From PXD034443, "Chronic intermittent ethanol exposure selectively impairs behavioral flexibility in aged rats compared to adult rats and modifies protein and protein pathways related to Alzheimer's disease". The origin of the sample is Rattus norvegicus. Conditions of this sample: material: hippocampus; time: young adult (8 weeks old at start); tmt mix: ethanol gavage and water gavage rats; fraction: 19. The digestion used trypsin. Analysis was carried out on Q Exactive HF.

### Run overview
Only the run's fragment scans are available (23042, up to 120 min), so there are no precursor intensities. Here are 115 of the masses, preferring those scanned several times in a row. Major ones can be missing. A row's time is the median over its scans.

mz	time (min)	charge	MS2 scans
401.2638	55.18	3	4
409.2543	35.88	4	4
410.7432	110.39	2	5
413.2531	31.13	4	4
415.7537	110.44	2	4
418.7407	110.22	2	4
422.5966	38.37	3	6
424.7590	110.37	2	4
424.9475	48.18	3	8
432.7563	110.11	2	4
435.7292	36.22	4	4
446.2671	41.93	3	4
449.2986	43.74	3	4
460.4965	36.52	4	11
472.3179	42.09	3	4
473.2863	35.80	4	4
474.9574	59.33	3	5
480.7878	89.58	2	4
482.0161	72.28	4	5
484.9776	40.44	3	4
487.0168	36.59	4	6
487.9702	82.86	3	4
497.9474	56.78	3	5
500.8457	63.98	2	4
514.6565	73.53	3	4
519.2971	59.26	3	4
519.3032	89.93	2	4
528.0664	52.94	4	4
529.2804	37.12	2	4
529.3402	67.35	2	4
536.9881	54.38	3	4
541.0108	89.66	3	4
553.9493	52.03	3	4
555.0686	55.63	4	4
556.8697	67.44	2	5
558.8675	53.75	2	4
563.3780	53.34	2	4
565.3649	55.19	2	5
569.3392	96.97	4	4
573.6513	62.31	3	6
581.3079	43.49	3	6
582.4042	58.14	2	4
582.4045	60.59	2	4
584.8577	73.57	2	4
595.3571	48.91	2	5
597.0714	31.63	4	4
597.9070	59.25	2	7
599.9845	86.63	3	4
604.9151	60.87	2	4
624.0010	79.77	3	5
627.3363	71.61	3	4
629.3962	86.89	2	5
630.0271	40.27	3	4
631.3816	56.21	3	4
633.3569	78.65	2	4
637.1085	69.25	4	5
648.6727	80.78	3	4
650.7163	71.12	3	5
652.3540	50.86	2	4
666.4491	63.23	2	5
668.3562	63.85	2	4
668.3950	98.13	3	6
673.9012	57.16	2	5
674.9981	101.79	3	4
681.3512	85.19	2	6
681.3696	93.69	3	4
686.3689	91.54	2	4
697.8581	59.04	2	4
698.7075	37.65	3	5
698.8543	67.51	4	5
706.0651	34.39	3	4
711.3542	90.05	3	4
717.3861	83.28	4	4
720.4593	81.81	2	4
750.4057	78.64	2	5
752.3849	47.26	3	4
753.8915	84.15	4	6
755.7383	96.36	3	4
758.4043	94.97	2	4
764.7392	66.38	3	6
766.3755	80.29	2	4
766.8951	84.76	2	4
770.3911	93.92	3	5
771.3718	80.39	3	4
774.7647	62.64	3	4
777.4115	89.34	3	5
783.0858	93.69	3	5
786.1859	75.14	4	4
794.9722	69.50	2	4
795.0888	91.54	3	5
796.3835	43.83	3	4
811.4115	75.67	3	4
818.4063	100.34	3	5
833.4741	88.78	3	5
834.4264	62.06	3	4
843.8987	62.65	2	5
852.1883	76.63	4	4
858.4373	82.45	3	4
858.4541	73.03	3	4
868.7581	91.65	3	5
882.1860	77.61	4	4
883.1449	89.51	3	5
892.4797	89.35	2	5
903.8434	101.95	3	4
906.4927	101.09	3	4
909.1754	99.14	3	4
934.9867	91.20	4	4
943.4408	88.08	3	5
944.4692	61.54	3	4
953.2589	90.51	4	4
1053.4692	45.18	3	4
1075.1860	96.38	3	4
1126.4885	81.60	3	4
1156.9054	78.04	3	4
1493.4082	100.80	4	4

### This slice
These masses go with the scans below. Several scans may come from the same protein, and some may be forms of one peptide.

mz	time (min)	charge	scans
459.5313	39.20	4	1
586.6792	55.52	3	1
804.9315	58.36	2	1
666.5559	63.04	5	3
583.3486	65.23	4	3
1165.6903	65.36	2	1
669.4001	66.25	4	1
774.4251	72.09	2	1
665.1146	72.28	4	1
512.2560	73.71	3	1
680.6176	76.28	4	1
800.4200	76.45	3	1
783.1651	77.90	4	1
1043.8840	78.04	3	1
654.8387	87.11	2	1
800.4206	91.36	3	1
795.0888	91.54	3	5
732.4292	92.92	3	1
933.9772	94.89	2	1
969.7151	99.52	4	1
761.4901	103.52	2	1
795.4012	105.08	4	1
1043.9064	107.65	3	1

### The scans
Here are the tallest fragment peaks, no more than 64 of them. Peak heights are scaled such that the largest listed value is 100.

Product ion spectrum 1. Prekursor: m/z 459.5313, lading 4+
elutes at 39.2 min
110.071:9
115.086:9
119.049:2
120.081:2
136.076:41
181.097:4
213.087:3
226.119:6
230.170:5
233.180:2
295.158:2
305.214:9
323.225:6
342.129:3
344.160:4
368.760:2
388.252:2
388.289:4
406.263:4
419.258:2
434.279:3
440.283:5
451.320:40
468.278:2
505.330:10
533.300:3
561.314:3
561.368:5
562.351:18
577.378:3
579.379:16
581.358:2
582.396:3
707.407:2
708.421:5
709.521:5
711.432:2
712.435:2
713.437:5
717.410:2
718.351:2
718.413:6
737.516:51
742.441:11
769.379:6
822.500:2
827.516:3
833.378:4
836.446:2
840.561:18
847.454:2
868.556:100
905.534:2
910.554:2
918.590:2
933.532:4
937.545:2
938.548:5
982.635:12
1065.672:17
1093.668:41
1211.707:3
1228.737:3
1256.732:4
Annotated peaks: b2 at 868.556, b1 at 737.516, immonium Y at 136.076, b4 at 1093.668, y1 at 451.320, y2-NH3 at 562.351, a2 at 840.561, a4 at 1065.672, y2 at 579.379, y3 at 742.441, tag ion at 305.214, internal-PQ at 226.119, a1 at 709.521, y2-H2O at 561.368, b5 at 1256.732, a5 at 1228.737
Best hit: [TMTpro]-K[TMTpro]MPQYQK[TMTpro] (99%)

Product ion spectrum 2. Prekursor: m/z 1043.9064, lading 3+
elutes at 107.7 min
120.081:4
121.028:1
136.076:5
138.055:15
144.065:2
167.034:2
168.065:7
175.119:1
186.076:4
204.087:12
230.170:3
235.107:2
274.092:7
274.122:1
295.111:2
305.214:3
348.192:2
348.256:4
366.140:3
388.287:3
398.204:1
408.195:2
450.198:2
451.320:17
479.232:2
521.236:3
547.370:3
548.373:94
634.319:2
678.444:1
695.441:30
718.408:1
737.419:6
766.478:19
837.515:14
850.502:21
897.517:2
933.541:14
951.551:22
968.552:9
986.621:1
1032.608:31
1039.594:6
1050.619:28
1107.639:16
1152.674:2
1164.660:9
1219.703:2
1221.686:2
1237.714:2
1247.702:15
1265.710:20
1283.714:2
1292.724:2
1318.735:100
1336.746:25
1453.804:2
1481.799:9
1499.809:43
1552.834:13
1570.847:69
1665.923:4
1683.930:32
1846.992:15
Annotated peaks: b11-H2O at 1318.735, y2 at 548.373, b13 at 1570.847, b12 at 1499.809, b14 at 1683.930, b7-H2O at 1032.608, y3 at 695.441, b7 at 1050.619, b11 at 1336.746, b6 at 951.551, b5 at 850.502, b10 at 1265.710, y4 at 766.478, y1 at 451.320, b8 at 1107.639, b15 at 1846.992, b10-H2O at 1247.702, y5 at 837.515, b6-H2O at 933.541, b13-H2O at 1552.834, b9 at 1164.660, b12-H2O at 1481.799, y6 at 968.552, b4 at 737.419, y7 at 1039.594, immonium Y at 136.076, a1 at 348.256, immonium F at 120.081, b14-H2O at 1665.923, tag ion at 305.214, internal-YM at 295.111, a10 at 1237.714, internal-AY at 235.107, internal-YAI at 348.192, y8 at 1152.674, internal-IYM at 408.195, internal-AIYM at 479.232, y9 at 1283.714, internal-AMA at 274.122, b7-CH4SO at 986.621
Best hit: [TMTpro]-ATM[Oxidation]LLTVGGTAYAIYMLAMAAFPK[TMTpro] (99%)

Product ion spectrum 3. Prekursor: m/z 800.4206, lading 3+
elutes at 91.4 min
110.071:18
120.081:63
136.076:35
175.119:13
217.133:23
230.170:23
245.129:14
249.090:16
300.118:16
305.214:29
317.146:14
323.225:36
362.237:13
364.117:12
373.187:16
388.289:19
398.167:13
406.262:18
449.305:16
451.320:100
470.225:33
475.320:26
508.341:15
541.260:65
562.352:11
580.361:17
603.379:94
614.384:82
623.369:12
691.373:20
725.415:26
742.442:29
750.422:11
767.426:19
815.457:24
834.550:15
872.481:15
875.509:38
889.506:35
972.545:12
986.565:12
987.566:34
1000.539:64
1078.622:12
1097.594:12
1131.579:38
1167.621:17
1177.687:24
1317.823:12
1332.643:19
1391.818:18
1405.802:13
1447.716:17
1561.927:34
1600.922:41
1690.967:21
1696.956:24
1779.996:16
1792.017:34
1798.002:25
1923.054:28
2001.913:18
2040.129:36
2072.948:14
Annotated peaks: y11 at 1561.927, y13 at 1792.017, tag ion at 305.214, y14 at 1923.054, y7 at 1177.687, y12 at 1690.967, y9 at 1391.818, b3-CH4SO at 300.118, b2 at 249.090, y4 at 834.550, y1 at 175.119, b3 at 364.117, y6 at 1078.622
Best hit: M[Oxidation]TDIMTEGITIVEDINK[TMTpro]R (90%)

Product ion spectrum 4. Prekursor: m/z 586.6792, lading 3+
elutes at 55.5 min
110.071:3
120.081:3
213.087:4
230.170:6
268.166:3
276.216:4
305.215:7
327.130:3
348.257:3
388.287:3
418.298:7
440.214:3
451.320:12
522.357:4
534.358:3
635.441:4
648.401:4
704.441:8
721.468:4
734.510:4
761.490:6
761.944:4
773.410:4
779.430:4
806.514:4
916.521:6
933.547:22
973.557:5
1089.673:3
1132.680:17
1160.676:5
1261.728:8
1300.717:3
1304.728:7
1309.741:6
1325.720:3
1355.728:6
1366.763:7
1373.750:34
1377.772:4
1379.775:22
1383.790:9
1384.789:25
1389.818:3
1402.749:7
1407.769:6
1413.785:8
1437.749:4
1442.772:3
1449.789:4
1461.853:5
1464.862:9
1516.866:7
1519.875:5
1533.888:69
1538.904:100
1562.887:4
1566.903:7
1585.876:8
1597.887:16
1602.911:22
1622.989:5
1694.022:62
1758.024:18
Annotated peaks: b5 at 933.547, prec at 1758.024, a7 at 1132.680, y1 at 451.320, b3-NH3 at 704.441, b1 at 418.298, tag ion at 305.215, b5-NH3 at 916.521, y6-CH4SO at 973.557, b7 at 1160.676, b3 at 721.468, y3-CH4SO at 648.401, y2-CH4SO at 534.358, immonium F at 120.081
Best hit: [TMTpro]-LFRPDLNM[Oxidation]K[TMTpro] (90%)

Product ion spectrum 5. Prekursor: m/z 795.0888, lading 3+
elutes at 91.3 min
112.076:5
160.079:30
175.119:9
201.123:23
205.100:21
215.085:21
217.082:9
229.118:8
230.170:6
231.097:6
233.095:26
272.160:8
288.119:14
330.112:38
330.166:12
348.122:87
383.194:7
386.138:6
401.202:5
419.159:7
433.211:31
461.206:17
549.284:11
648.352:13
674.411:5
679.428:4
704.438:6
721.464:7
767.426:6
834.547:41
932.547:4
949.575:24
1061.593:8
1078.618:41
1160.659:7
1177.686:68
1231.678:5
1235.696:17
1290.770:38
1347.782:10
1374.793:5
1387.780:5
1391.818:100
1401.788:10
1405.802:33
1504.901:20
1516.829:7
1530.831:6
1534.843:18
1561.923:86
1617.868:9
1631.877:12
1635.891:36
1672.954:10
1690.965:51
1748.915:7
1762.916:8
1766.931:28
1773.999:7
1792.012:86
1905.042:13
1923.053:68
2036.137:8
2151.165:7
Relative to scan 3, this peptide measures about 16.00 Da lighter. The peaks in common include scan 3's y4, y6, y7, y9, y11, y12, y13 and y14. Shifted by that mass: that scan's b2 to 233.095, b3 to 348.122.
Annotated peaks: y9 at 1391.818, b3 at 348.122, y11 at 1561.923, y13 at 1792.012, y14 at 1923.053, y7 at 1177.686, y12 at 1690.965, y6 at 1078.618, y4 at 834.547, b3-H2O at 330.112, y8 at 1290.770, a4 at 433.211, b2 at 233.095, y5 at 949.575, internal-DI-CO at 201.123, b2-H2O at 215.085, a2 at 205.100, y10 at 1504.901, b4 at 461.206, internal-TEG at 288.119, y14-H2O at 1905.042, internal-TDI at 330.166, y12-H2O at 1672.954, internal-TD at 217.082, y1 at 175.119, y15 at 2036.137, internal-DI at 229.118, internal-GIT at 272.160, y6-NH3 at 1061.593, y7-NH3 at 1160.659, y3 at 721.464, y13-H2O at 1773.999, internal-MTEG at 419.159, y16 at 2151.165, y3-NH3 at 704.438, internal-TE at 231.097, internal-TEGI at 401.202, y9-NH3 at 1374.793, y5-NH3 at 932.547
Best hit: MTDIMTEGITIVEDINK[TMTpro]R (99%)

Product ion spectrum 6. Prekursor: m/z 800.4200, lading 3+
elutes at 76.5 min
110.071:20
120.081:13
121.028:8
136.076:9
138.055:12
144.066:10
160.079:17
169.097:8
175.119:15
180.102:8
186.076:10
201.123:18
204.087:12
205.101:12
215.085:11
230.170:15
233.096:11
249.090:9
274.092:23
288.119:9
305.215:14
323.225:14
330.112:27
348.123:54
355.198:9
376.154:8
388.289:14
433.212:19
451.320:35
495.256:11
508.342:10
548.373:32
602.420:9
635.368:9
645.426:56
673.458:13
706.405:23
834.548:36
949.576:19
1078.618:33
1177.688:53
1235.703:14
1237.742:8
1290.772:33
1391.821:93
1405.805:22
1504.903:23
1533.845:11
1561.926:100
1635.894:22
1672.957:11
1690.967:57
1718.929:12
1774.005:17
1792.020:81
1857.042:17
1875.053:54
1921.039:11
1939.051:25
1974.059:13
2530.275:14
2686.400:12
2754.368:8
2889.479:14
Same precursor as scan 3, but 15 min earlier. A modification may sit on another residue here, which would move the fragments between the two sites. Recurring here: scan 3's y1, y4, y6, y7, y9, y11, y12 and y13.
Annotated peaks: y11 at 1561.926, y9 at 1391.821, y13 at 1792.020, y12 at 1690.967, y14-CH4SO at 1875.053, b3 at 348.123, y7 at 1177.688, y4 at 834.548, y6 at 1078.618, y8 at 1290.772, b3-H2O at 330.112, y14 at 1939.051, y10 at 1504.903, y5 at 949.576, y13-H2O at 1774.005, y1 at 175.119, tag ion at 305.215, a2 at 205.101, y14-H2O at 1921.039, b2 at 233.096, b2-H2O at 215.085, y12-H2O at 1672.957, internal-M[Oxidation]T at 249.090, internal-TEG at 288.119, internal-DIM[Oxidation] at 376.154
Best hit: MTDIM[Oxidation]TEGITIVEDINK[TMTpro]R (99%)

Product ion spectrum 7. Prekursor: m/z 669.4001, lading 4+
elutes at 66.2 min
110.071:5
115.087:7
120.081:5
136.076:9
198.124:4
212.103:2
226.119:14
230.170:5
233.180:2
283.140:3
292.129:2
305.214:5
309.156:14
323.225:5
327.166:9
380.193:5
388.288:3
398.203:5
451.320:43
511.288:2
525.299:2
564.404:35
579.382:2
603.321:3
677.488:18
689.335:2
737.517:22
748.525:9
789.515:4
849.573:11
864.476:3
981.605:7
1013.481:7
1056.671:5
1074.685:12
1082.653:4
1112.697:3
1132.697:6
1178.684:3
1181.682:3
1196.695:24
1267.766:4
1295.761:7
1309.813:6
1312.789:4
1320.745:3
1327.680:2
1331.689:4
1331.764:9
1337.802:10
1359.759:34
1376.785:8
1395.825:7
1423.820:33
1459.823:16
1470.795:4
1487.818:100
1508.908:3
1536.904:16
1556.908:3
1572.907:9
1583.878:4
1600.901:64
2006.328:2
Annotated peaks: b7 at 1487.818, b8 at 1600.901, y1 at 451.320, y2 at 564.404, b6 at 1359.759, b7-CH4SO at 1423.820, b5 at 1196.695, b1 at 737.517, y3 at 677.488, a7 at 1459.823, b8-CH4SO at 1536.904, internal-PQ at 226.119, internal-PQT-H2O at 309.156, y7 at 1074.685, y5 at 849.573, a8 at 1572.907, y4 at 748.525, immonium Y at 136.076, a6 at 1331.764, internal-PQT at 327.166, b3 at 981.605, b6-CH4SO at 1295.761, b5-CH4SO at 1132.697, y7-H2O at 1056.671, internal-PQTA at 398.203, tag ion at 305.214, b7-NH3 at 1470.795, b4 at 1082.653, b8-NH3 at 1583.878, internal-PQ-CO at 198.124, b5-H2O at 1178.684, internal-YQ at 292.129, internal-PQTAL at 511.288
Best hit: [TMTpro]-K[TMTpro]PM[Oxidation]TNYQIPQTALLK[TMTpro] (99%)

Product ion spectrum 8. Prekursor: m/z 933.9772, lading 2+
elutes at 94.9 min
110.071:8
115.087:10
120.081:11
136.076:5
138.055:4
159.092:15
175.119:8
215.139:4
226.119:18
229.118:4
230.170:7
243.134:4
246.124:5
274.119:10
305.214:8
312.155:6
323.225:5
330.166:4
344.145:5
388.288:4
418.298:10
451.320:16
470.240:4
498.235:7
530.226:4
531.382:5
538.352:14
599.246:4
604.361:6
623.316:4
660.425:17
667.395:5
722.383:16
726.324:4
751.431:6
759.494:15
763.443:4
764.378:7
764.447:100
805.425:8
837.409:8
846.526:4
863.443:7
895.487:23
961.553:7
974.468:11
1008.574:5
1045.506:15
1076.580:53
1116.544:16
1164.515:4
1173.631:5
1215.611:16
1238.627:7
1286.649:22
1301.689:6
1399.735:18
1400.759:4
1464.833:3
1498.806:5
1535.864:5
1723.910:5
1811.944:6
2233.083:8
Annotated peaks: y4 at 764.447, y5 at 895.487, y1 at 451.320, immonium W at 159.092, y2 at 538.352, tag ion at 305.214, b4-H2O at 498.235, y8 at 1238.627, b3-H2O at 312.155, internal-LDD at 344.145, y6 at 1008.574, y3 at 667.395, b3 at 330.166, b2 at 243.134, a2 at 215.139, internal-WLDD at 530.226
Best hit: ELSWLDDLMPESK[TMTpro] (99%)

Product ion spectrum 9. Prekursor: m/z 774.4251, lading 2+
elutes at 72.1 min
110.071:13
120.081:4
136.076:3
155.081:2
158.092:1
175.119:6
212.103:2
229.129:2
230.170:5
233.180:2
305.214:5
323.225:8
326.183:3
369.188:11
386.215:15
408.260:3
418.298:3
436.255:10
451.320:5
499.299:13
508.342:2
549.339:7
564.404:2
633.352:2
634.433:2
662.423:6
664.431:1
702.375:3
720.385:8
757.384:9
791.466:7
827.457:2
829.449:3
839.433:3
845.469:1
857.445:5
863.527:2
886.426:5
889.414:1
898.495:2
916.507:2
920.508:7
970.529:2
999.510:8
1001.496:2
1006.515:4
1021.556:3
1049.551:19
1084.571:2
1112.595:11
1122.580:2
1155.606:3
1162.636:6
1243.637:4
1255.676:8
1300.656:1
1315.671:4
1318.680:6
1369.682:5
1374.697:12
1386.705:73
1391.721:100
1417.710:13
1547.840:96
Annotated peaks: prec at 1547.840, b6 at 1049.551, y4 at 386.215, y5 at 499.299, y10 at 1112.595, y4-NH3 at 369.188, b1 at 436.255, y7 at 757.384, y9 at 999.510, b5 at 920.508, b2 at 549.339, b4 at 791.466, b3 at 662.423, y1 at 175.119, b7 at 1162.636, tag ion at 305.214, y8 at 886.426, a1 at 408.260, a6 at 1021.556, internal-PGG at 212.103, a3 at 634.433, y1-NH3 at 158.092
Best hit: [TMTpro]-MLLEEEIPGGR (99%)

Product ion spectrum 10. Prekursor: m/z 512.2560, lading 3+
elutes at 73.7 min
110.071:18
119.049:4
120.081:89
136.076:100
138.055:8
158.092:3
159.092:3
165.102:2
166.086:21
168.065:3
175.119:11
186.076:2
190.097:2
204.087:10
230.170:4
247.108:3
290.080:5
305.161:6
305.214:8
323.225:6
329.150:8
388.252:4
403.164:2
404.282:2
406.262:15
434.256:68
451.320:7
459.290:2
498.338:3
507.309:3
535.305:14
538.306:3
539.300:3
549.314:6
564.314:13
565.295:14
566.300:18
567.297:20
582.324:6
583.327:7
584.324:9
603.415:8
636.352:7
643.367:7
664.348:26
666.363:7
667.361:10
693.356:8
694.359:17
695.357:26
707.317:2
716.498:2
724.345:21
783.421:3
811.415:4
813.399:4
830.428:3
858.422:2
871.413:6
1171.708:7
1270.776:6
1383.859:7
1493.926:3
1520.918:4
Annotated peaks: immonium F at 120.081, b3 at 664.348, y5 at 724.345, b1 at 406.262, b2 at 535.305, y4 at 564.314, y1 at 175.119, tag ion at 305.214, a3 at 636.352, y2-NH3 at 305.161, y6 at 871.413, b4 at 811.415, a2 at 507.309, y1-NH3 at 158.092, a4 at 783.421, y5-NH3 at 707.317, internal-C[Carbamidomethyl]EI at 403.164
Best hit: [TMTpro]-TEEFC[Carbamidomethyl]EIFR (99%)

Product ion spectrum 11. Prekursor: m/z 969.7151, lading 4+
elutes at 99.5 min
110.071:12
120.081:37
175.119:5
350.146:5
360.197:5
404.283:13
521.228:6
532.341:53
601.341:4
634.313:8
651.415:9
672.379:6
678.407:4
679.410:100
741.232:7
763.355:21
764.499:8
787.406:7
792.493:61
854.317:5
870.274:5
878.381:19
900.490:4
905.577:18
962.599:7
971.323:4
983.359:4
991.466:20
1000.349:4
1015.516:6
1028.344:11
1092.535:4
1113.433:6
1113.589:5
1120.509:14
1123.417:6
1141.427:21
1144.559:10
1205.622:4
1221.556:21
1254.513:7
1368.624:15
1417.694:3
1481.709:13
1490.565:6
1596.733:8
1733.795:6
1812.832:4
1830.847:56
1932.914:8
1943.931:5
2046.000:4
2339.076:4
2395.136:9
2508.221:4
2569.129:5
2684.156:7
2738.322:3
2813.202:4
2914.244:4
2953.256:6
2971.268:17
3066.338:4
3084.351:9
Annotated peaks: b3 at 679.410, b4 at 792.493, y14 at 1830.847, b2 at 532.341, immonium F at 120.081, y9 at 1221.556, y5 at 763.355, y7 at 991.466, y6 at 878.381, b5 at 905.577, y24 at 2971.268, y10 at 1368.624, y8 at 1120.509, b1 at 404.283, y11 at 1481.709, immonium H at 110.071, a3 at 651.415, b18 at 2395.136, y25 at 3084.351, a4 at 764.499, y4 at 634.313, b14 at 1932.914, y12 at 1596.733, b6 at 962.599, y21 at 2684.156, y24-H2O at 2953.256, y13 at 1733.795, y3 at 521.228, y1 at 175.119, y15 at 1943.931, y20 at 2569.129, internal-PHD at 350.146, y23 at 2914.244, b19 at 2508.221, y14-H2O at 1812.832, b15 at 2046.000, y22 at 2813.202, y25-H2O at 3066.338, y18 at 2339.076, b21-H2O at 2738.322
Best hit: [TMTpro]-VQFILGTEDDDEEHIPHDLFTELDEIC[Carbamidomethyl]WR (99%)

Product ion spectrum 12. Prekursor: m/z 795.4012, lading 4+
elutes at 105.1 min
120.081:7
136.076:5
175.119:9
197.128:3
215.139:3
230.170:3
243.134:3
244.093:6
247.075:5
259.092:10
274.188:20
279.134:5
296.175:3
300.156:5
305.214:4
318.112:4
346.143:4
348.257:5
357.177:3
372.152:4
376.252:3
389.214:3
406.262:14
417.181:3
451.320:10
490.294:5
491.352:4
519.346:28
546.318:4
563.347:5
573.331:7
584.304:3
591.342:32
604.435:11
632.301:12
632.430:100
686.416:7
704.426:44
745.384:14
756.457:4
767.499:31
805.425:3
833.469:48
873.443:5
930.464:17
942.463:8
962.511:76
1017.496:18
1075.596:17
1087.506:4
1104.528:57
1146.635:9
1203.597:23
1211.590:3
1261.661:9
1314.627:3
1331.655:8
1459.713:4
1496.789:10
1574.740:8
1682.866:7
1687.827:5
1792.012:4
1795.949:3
Annotated peaks: b6 at 962.511, y10 at 1104.528, b5 at 833.469, b4 at 704.426, b3 at 591.342, y11 at 1203.597, y2 at 274.188, y9 at 1017.496, b7 at 1075.596, y8 at 930.464, y6 at 745.384, y5 at 632.301, internal-EE at 259.092, y1 at 175.119, b9 at 1261.661, b8 at 1146.635, y12 at 1331.655, y14 at 1574.740, b3-H2O at 573.331, b4-H2O at 686.416, internal-DQ at 244.093, a1 at 348.257, internal-IAD at 300.156, b2 at 490.294, y15 at 1687.827, a3 at 563.347, internal-DM at 247.075, y7 at 873.443, y13 at 1459.713, internal-DQQ at 372.152, internal-ADM at 318.112, y10-NH3 at 1087.506, internal-DMV at 346.143, tag ion at 305.214, internal-LDQ at 357.177, b1 at 376.252, y3 at 389.214, internal-TL-H2O at 197.128, y12-NH3 at 1314.627, internal-LE at 243.134, internal-ADMV at 417.181, internal-TL at 215.139
Best hit: [TMTpro]-ANTLEEIADMVLDQQVSSGQLNEDVR (99%)

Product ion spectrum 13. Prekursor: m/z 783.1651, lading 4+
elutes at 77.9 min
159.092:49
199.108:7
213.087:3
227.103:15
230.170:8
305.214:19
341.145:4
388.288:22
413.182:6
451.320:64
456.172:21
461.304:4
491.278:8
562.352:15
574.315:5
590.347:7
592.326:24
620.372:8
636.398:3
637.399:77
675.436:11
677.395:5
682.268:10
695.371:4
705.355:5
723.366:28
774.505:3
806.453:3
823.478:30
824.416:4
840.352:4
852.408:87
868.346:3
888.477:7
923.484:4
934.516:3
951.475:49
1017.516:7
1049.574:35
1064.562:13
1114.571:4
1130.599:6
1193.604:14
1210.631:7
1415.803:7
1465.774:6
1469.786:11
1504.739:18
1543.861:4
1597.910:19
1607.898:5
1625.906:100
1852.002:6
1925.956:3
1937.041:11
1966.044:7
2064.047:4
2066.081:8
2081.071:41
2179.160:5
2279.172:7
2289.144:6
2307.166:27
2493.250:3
Annotated peaks: b9 at 1625.906, b5 at 852.408, y2 at 637.399, y1 at 451.320, b6 at 951.475, immonium W at 159.092, b13 at 2081.071, y5 at 1049.574, y3 at 823.478, b4 at 723.366, b15 at 2307.166, b3 at 592.326, internal-PEND at 456.172, tag ion at 305.214, a9 at 1597.910, y9 at 1504.739, internal-EK[TMTpro] at 562.352, internal-PE at 227.103, b8 at 1193.604, b7 at 1064.562, y10 at 1937.041, internal-IEK[TMTpro] at 675.436, internal-PENDPE at 682.268, y2-NH3 at 620.372, y11 at 2066.081, b2 at 491.278, a15 at 2279.172, b12 at 1966.044, internal-PE-CO at 199.108, b11 at 1852.002, internal-PEW at 413.182, b15-H2O at 2289.144, y12 at 2179.160, b4-H2O at 705.355, b9-H2O at 1607.898, b3-H2O at 574.315, a5 at 824.416, a4 at 695.371, a6 at 923.484, b13-NH3 at 2064.047, internal-PEN at 341.145, internal-VIEK[TMTpro] at 774.505, b16 at 2493.250, y4-H2O at 934.516, y3-NH3 at 806.453, internal-DP at 213.087
Best hit: [TMTpro]-GETMEVIEK[TMTpro]PENDPEWWK[TMTpro] (99%)

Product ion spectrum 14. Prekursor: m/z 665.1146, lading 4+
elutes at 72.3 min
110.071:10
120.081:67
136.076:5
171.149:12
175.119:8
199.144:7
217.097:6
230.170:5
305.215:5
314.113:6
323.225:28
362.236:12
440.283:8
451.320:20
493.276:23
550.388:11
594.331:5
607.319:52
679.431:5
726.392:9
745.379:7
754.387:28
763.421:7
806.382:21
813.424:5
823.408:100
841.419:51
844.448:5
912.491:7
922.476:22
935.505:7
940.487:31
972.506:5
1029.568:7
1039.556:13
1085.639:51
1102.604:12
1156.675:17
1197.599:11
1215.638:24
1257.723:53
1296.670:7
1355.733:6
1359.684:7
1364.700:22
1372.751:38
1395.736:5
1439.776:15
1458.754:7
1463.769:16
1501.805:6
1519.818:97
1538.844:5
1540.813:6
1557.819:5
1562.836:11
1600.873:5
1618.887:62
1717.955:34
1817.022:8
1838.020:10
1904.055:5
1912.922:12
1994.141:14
Annotated peaks: none
Best hit: unknown

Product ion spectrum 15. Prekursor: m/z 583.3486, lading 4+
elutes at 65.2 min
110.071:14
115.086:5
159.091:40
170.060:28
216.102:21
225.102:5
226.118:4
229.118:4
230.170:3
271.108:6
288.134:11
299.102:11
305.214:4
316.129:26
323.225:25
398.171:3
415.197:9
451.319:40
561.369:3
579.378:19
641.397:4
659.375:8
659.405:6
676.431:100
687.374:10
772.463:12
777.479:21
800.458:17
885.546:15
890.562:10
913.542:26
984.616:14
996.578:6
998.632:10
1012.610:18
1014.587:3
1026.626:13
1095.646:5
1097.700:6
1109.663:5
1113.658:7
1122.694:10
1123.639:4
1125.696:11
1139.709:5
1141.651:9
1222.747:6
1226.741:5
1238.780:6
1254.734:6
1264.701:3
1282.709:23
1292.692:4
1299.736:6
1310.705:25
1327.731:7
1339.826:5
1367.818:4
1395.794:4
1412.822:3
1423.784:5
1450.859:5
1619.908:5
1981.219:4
Annotated peaks: y3 at 676.431, immonium W at 159.091, y1 at 451.319, y4 at 777.479, y2 at 579.378, immonium H at 110.071, y7-H2O at 1122.694, y5 at 890.562, b9 at 1327.731, y3-NH3 at 659.405, a9 at 1299.736, tag ion at 305.214, y2-H2O at 561.369
Best hit: [TMTpro]-WEVLIGSTHILTPQK[TMTpro] (90%)

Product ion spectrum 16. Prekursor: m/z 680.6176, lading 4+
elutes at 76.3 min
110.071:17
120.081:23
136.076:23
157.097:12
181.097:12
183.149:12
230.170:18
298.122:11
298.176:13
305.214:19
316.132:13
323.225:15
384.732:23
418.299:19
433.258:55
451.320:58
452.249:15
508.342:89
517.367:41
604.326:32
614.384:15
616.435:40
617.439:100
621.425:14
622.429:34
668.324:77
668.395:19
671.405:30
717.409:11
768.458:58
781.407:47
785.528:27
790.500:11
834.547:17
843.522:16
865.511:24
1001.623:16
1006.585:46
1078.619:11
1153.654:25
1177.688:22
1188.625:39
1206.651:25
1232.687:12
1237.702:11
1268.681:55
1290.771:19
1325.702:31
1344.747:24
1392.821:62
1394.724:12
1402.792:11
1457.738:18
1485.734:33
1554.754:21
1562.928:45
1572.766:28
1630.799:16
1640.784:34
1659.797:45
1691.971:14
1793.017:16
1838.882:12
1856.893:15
Against scan 3, this peptide measures about 320.20 Da heavier. Recurring here: scan 3's y4, y6 and y7.
Annotated peaks: b3 at 668.324, b4 at 781.407, b3-CH4SO at 604.326, y7 at 1177.688, tag ion at 305.214, y8 at 1290.771, y4 at 834.547, b1 at 452.249, y6 at 1078.619, b4-CH4SO at 717.409
Best hit: [TMTpro]-M[Oxidation]TDIM[Oxidation]TEGITIVEDINK[TMTpro]R (90%)

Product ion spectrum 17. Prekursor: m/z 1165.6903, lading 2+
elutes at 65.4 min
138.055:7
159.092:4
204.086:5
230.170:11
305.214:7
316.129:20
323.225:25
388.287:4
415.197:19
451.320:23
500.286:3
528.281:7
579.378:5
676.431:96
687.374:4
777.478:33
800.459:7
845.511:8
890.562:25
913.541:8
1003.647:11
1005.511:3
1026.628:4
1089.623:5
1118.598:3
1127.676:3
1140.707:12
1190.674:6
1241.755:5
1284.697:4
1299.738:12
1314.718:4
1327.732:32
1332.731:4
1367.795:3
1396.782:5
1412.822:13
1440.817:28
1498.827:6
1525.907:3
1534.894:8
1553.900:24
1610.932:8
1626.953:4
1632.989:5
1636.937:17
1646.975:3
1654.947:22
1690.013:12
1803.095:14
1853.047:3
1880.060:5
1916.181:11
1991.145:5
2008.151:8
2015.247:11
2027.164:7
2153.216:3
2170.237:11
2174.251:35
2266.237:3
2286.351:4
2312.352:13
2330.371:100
The same neutral mass as scan 15, at another charge and at about the same time. Recurring here: that scan's b9, y1, y2, y3, y4 and y5.
Annotated peaks: prec at 2330.371, y3 at 676.431, y4 at 777.478, b9 at 1327.732, b10 at 1440.817, y5 at 890.562, b11 at 1553.900, y1 at 451.320, b12 at 1654.947, b12-H2O at 1636.937, a10 at 1412.822, a9 at 1299.738, y7 at 1140.707, y6 at 1003.647, tag ion at 305.214, b8 at 1190.674, y8 at 1241.755, y2 at 579.378, b7 at 1089.623, b14 at 1880.060, a12 at 1626.953, immonium W at 159.092, y10-H2O at 1367.795, a11 at 1525.907
Best hit: [TMTpro]-WEVLIGSTHILTPQK[TMTpro] (99%)

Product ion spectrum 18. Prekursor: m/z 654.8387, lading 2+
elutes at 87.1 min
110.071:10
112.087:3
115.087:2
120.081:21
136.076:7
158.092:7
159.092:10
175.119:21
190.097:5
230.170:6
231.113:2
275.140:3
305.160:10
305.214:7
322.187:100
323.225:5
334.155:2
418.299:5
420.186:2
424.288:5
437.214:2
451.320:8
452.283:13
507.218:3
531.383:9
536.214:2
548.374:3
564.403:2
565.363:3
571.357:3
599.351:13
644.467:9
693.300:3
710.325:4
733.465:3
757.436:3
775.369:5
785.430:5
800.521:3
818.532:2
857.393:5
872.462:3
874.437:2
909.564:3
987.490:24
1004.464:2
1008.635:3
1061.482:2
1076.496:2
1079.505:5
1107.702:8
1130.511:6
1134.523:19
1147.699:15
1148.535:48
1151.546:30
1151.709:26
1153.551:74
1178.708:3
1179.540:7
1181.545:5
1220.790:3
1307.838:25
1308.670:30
Annotated peaks: y2 at 322.187, prec at 1308.670, b5 at 987.490, immonium F at 120.081, y1 at 175.119, b2 at 599.351, b1 at 452.283, y2-NH3 at 305.160, immonium W at 159.092, tag ion at 305.214, y1-NH3 at 158.092, y6 at 857.393, b3 at 785.430, a1 at 424.288, y5 at 710.325, a3 at 757.436, b4 at 872.462, y5-NH3 at 693.300, a2 at 571.357, immonium R-NH3 at 112.087, y4-NH3 at 507.218, y3 at 437.214, y3-NH3 at 420.186, internal-FWSD at 536.214
Best hit: [TMTpro]-FFWSDFR (99%)

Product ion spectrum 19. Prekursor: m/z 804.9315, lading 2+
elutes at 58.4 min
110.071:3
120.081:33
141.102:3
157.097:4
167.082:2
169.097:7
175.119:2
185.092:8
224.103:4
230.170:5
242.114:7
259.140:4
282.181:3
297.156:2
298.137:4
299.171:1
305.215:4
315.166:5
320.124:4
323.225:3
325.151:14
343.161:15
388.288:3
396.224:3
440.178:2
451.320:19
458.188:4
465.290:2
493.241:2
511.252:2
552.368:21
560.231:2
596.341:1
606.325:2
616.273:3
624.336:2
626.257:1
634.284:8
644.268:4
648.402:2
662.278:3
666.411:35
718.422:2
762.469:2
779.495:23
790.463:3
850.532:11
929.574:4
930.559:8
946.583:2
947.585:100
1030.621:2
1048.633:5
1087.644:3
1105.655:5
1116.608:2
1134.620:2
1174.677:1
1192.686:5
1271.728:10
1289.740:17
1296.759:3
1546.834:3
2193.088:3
Annotated peaks: y6 at 947.585, y3 at 666.411, immonium F at 120.081, y4 at 779.495, y2 at 552.368, y1 at 451.320, y10 at 1289.740, internal-PSGT at 343.161, y5 at 850.532, y10-H2O at 1271.728, y6-NH3 at 930.559, a7 at 634.284, internal-PS at 185.092, internal-PA at 169.097, internal-PSG at 242.114, y7 at 1048.633, y8 at 1105.655, y9 at 1192.686, b3 at 320.124, internal-PSG-H2O at 224.103, y6-H2O at 929.574, internal-PS-CO at 157.097, b7-H2O at 644.268, tag ion at 305.215, internal-PA-CO at 141.102, internal-PAL at 282.181, y8-H2O at 1087.644, internal-PALN at 396.224, b7 at 662.278, y3-H2O at 648.402, internal-PS-H2O at 167.082, internal-PSGTPA at 511.252, y4-NH3 at 762.469, y6-H2O 2+ at 465.290, y7-H2O at 1030.621, internal-ALN at 299.171, y9-H2O at 1174.677
Best hit: DGFPSGTPALNTK[TMTpro] (99%)

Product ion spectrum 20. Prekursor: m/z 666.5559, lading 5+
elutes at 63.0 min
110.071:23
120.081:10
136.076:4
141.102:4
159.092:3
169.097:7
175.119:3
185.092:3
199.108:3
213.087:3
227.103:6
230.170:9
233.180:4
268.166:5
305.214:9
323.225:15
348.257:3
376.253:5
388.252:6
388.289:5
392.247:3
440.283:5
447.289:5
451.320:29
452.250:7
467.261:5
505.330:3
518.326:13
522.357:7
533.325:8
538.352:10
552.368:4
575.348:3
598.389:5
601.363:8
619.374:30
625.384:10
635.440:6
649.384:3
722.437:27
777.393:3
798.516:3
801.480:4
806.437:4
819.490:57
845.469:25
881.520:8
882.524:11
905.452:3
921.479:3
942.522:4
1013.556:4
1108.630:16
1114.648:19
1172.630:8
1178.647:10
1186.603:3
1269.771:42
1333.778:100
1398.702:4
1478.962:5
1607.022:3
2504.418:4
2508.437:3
Annotated peaks: y5 at 819.490, b4 at 619.374, y1 at 451.320, y4 at 722.437, b6 at 845.469, b3 at 518.326, y2 at 538.352, y3 at 625.384, tag ion at 305.214, b4-H2O at 601.363, b2 at 447.289, b1 at 376.253, internal-PAVAQ at 467.261, internal-PAV at 268.166, y5-H2O at 801.480, b7 at 942.522, b8 at 1013.556, a1 at 348.257
Best hit: [TMTpro]-AAATPEPAVAQPDSTALEGATGQAPPSSK[TMTpro] (90%)

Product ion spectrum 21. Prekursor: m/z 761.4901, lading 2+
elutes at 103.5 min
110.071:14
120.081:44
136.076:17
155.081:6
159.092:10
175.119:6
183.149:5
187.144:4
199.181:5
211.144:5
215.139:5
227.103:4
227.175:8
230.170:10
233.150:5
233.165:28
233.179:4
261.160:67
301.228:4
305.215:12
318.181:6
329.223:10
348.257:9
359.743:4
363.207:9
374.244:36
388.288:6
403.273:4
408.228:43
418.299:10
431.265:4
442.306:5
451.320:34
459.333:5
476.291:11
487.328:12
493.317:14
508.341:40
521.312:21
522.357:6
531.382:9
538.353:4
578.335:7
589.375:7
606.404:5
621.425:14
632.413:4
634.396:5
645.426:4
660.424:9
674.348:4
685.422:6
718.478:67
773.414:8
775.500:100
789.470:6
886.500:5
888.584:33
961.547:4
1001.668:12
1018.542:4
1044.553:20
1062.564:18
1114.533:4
Annotated peaks: y5 at 775.500, y4 at 718.478, b2 at 261.160, immonium F at 120.081, b3 at 408.228, y2 at 508.341, internal-LFI at 374.244, y1 at 451.320, y6 at 888.584, a2 at 233.165, b4 at 521.312, a4 at 493.317, y3 at 621.425, tag ion at 305.215, internal-LFIL at 487.328, y7 at 1001.668, internal-IL at 227.175, internal-GP at 155.081, internal-PL at 211.144, b5 at 634.396, a5 at 606.404, internal-PL-CO at 183.149, internal-IL-CO at 199.181
Best hit: FLFILLGPLGK[TMTpro] (99%)

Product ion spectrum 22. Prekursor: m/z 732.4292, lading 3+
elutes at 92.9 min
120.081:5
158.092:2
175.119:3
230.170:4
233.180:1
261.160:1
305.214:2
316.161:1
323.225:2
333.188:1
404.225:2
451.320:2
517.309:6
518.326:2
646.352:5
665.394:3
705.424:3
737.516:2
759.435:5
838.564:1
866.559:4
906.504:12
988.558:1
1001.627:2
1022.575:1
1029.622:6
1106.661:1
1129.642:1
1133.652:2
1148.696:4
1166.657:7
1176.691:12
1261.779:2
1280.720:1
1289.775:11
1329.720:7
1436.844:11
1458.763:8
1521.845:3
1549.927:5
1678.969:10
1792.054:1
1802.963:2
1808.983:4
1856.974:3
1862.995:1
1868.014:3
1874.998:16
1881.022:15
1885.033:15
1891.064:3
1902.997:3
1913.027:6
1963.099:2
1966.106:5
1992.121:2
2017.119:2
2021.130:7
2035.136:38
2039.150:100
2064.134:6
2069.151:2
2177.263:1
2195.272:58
Annotated peaks: prec at 2195.272, y8 at 906.504, b4 at 1176.691, b5 at 1289.775, b6 at 1436.844, b8 at 1678.969, y12 at 1458.763, y11 at 1329.720, y10 at 1166.657, y5 at 517.309, b3 at 1029.622, y7 at 759.435, b7 at 1549.927, immonium F at 120.081, y6 at 646.352, a4 at 1148.696, b2 at 866.559, y1 at 175.119, a3 at 1001.627, y4 at 404.225, tag ion at 305.214, a5 at 1261.779, b1 at 737.516, y1-NH3 at 158.092, b9 at 1792.054, y3 at 333.188, y3-NH3 at 316.161, a2 at 838.564
Best hit: [TMTpro]-K[TMTpro]EYFIFLELATGR (99%)

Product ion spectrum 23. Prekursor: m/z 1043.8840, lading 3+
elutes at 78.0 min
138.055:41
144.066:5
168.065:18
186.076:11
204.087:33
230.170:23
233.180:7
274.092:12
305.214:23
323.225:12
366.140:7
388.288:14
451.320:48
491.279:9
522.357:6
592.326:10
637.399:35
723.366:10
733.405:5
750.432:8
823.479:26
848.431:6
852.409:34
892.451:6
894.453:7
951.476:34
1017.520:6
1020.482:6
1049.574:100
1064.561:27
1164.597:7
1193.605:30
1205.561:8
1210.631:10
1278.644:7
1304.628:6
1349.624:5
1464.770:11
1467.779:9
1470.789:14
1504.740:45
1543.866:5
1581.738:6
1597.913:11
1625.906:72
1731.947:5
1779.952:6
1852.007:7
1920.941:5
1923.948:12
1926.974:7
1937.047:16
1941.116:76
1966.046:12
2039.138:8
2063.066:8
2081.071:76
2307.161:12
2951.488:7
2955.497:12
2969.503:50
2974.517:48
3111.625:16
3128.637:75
Same neutral mass as scan 13, in a different charge state and at about the same time. Shared peaks include that scan's b13, b15, y1, y2, y3, y5, y9 and y10.
Annotated peaks: y5 at 1049.574, b13 at 2081.071, b9 at 1625.906, y1 at 451.320, y9 at 1504.740, y2 at 637.399, b6 at 951.476, b5 at 852.409, b8 at 1193.605, b7 at 1064.561, y3 at 823.479, tag ion at 305.214, y10 at 1937.047, b12 at 1966.046, b15 at 2307.161, a9 at 1597.913, b4 at 723.366, b3 at 592.326, b2 at 491.279, b13-H2O at 2063.066, b11 at 1852.007, y6 at 1164.597, y7 at 1278.644
Best hit: [TMTpro]-GETMEVIEK[TMTpro]PENDPEWWK[TMTpro] (99%)

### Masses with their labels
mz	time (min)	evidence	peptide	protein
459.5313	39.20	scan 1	[TMTpro]-K[TMTpro]MPQYQK[TMTpro]	Stxbp1 (or a close relative)
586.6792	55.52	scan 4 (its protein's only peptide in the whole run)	[TMTpro]-LFRPDLNM[Oxidation]K[TMTpro]	Bcat1 (rests on one peptide)
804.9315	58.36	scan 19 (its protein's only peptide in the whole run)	DGFPSGTPALNTK[TMTpro]	Pak2 (rests on one peptide)
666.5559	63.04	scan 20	[TMTpro]-AAATPEPAVAQPDSTALEGATGQAPPSSK[TMTpro]	Camkv
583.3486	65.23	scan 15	[TMTpro]-WEVLIGSTHILTPQK[TMTpro]	Stxbp1
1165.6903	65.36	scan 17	[TMTpro]-WEVLIGSTHILTPQK[TMTpro]	Stxbp1
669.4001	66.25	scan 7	[TMTpro]-K[TMTpro]PM[Oxidation]TNYQIPQTALLK[TMTpro]	Vps52
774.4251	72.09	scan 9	[TMTpro]-MLLEEEIPGGR	Abi2
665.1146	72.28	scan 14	unknown	-
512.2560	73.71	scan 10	[TMTpro]-TEEFC[Carbamidomethyl]EIFR	Camkv
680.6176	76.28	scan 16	[TMTpro]-M[Oxidation]TDIM[Oxidation]TEGITIVEDINK[TMTpro]R	Stxbp1
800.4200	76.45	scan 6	MTDIM[Oxidation]TEGITIVEDINK[TMTpro]R	Stxbp1
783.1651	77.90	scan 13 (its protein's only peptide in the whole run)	[TMTpro]-GETMEVIEK[TMTpro]PENDPEWWK[TMTpro]	Nck2 (rests on one peptide)
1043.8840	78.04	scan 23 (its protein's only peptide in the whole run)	[TMTpro]-GETMEVIEK[TMTpro]PENDPEWWK[TMTpro]	Nck2 (rests on one peptide)
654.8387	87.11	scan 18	[TMTpro]-FFWSDFR	Slc4a10
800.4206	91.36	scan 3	M[Oxidation]TDIMTEGITIVEDINK[TMTpro]R	Stxbp1
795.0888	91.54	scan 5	MTDIMTEGITIVEDINK[TMTpro]R	Stxbp1
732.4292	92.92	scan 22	[TMTpro]-K[TMTpro]EYFIFLELATGR	Camkv
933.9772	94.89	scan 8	ELSWLDDLMPESK[TMTpro]	Slc4a10 (or a close relative)
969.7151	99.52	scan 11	[TMTpro]-VQFILGTEDDDEEHIPHDLFTELDEIC[Carbamidomethyl]WR	Slc4a10
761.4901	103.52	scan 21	FLFILLGPLGK[TMTpro]	Slc4a10
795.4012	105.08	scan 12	[TMTpro]-ANTLEEIADMVLDQQVSSGQLNEDVR	Slc4a10
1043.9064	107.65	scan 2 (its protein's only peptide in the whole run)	[TMTpro]-ATM[Oxidation]LLTVGGTAYAIYMLAMAAFPK[TMTpro]	Cox7a2 (rests on one peptide)

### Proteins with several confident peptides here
- Scans 1, 3, 5, 6, 15, 16 and 17: 3 peptides of Syntaxin-binding protein 1 (Stxbp1, P61765). These scans cover residues 47-64, 333-339 and 563-577 of its 594 residues. 1 of the peptides could also come from a close relative.
- Scans 8, 11, 12, 18 and 21: 5 peptides of Sodium-driven chloride bicarbonate exchanger (Slc4a10, Q80ZA5). These scans cover residues 99-127, 185-210, 369-379, 495-501 and 1030-1042 of its 1117 residues. 1 of the peptides could also come from a close relative.
- Scans 10, 20 and 22: 3 peptides of CaM kinase-like vesicle-associated protein (Camkv, Q63092). These scans cover residues 32-40, 93-105 and 459-487 of its 504 residues.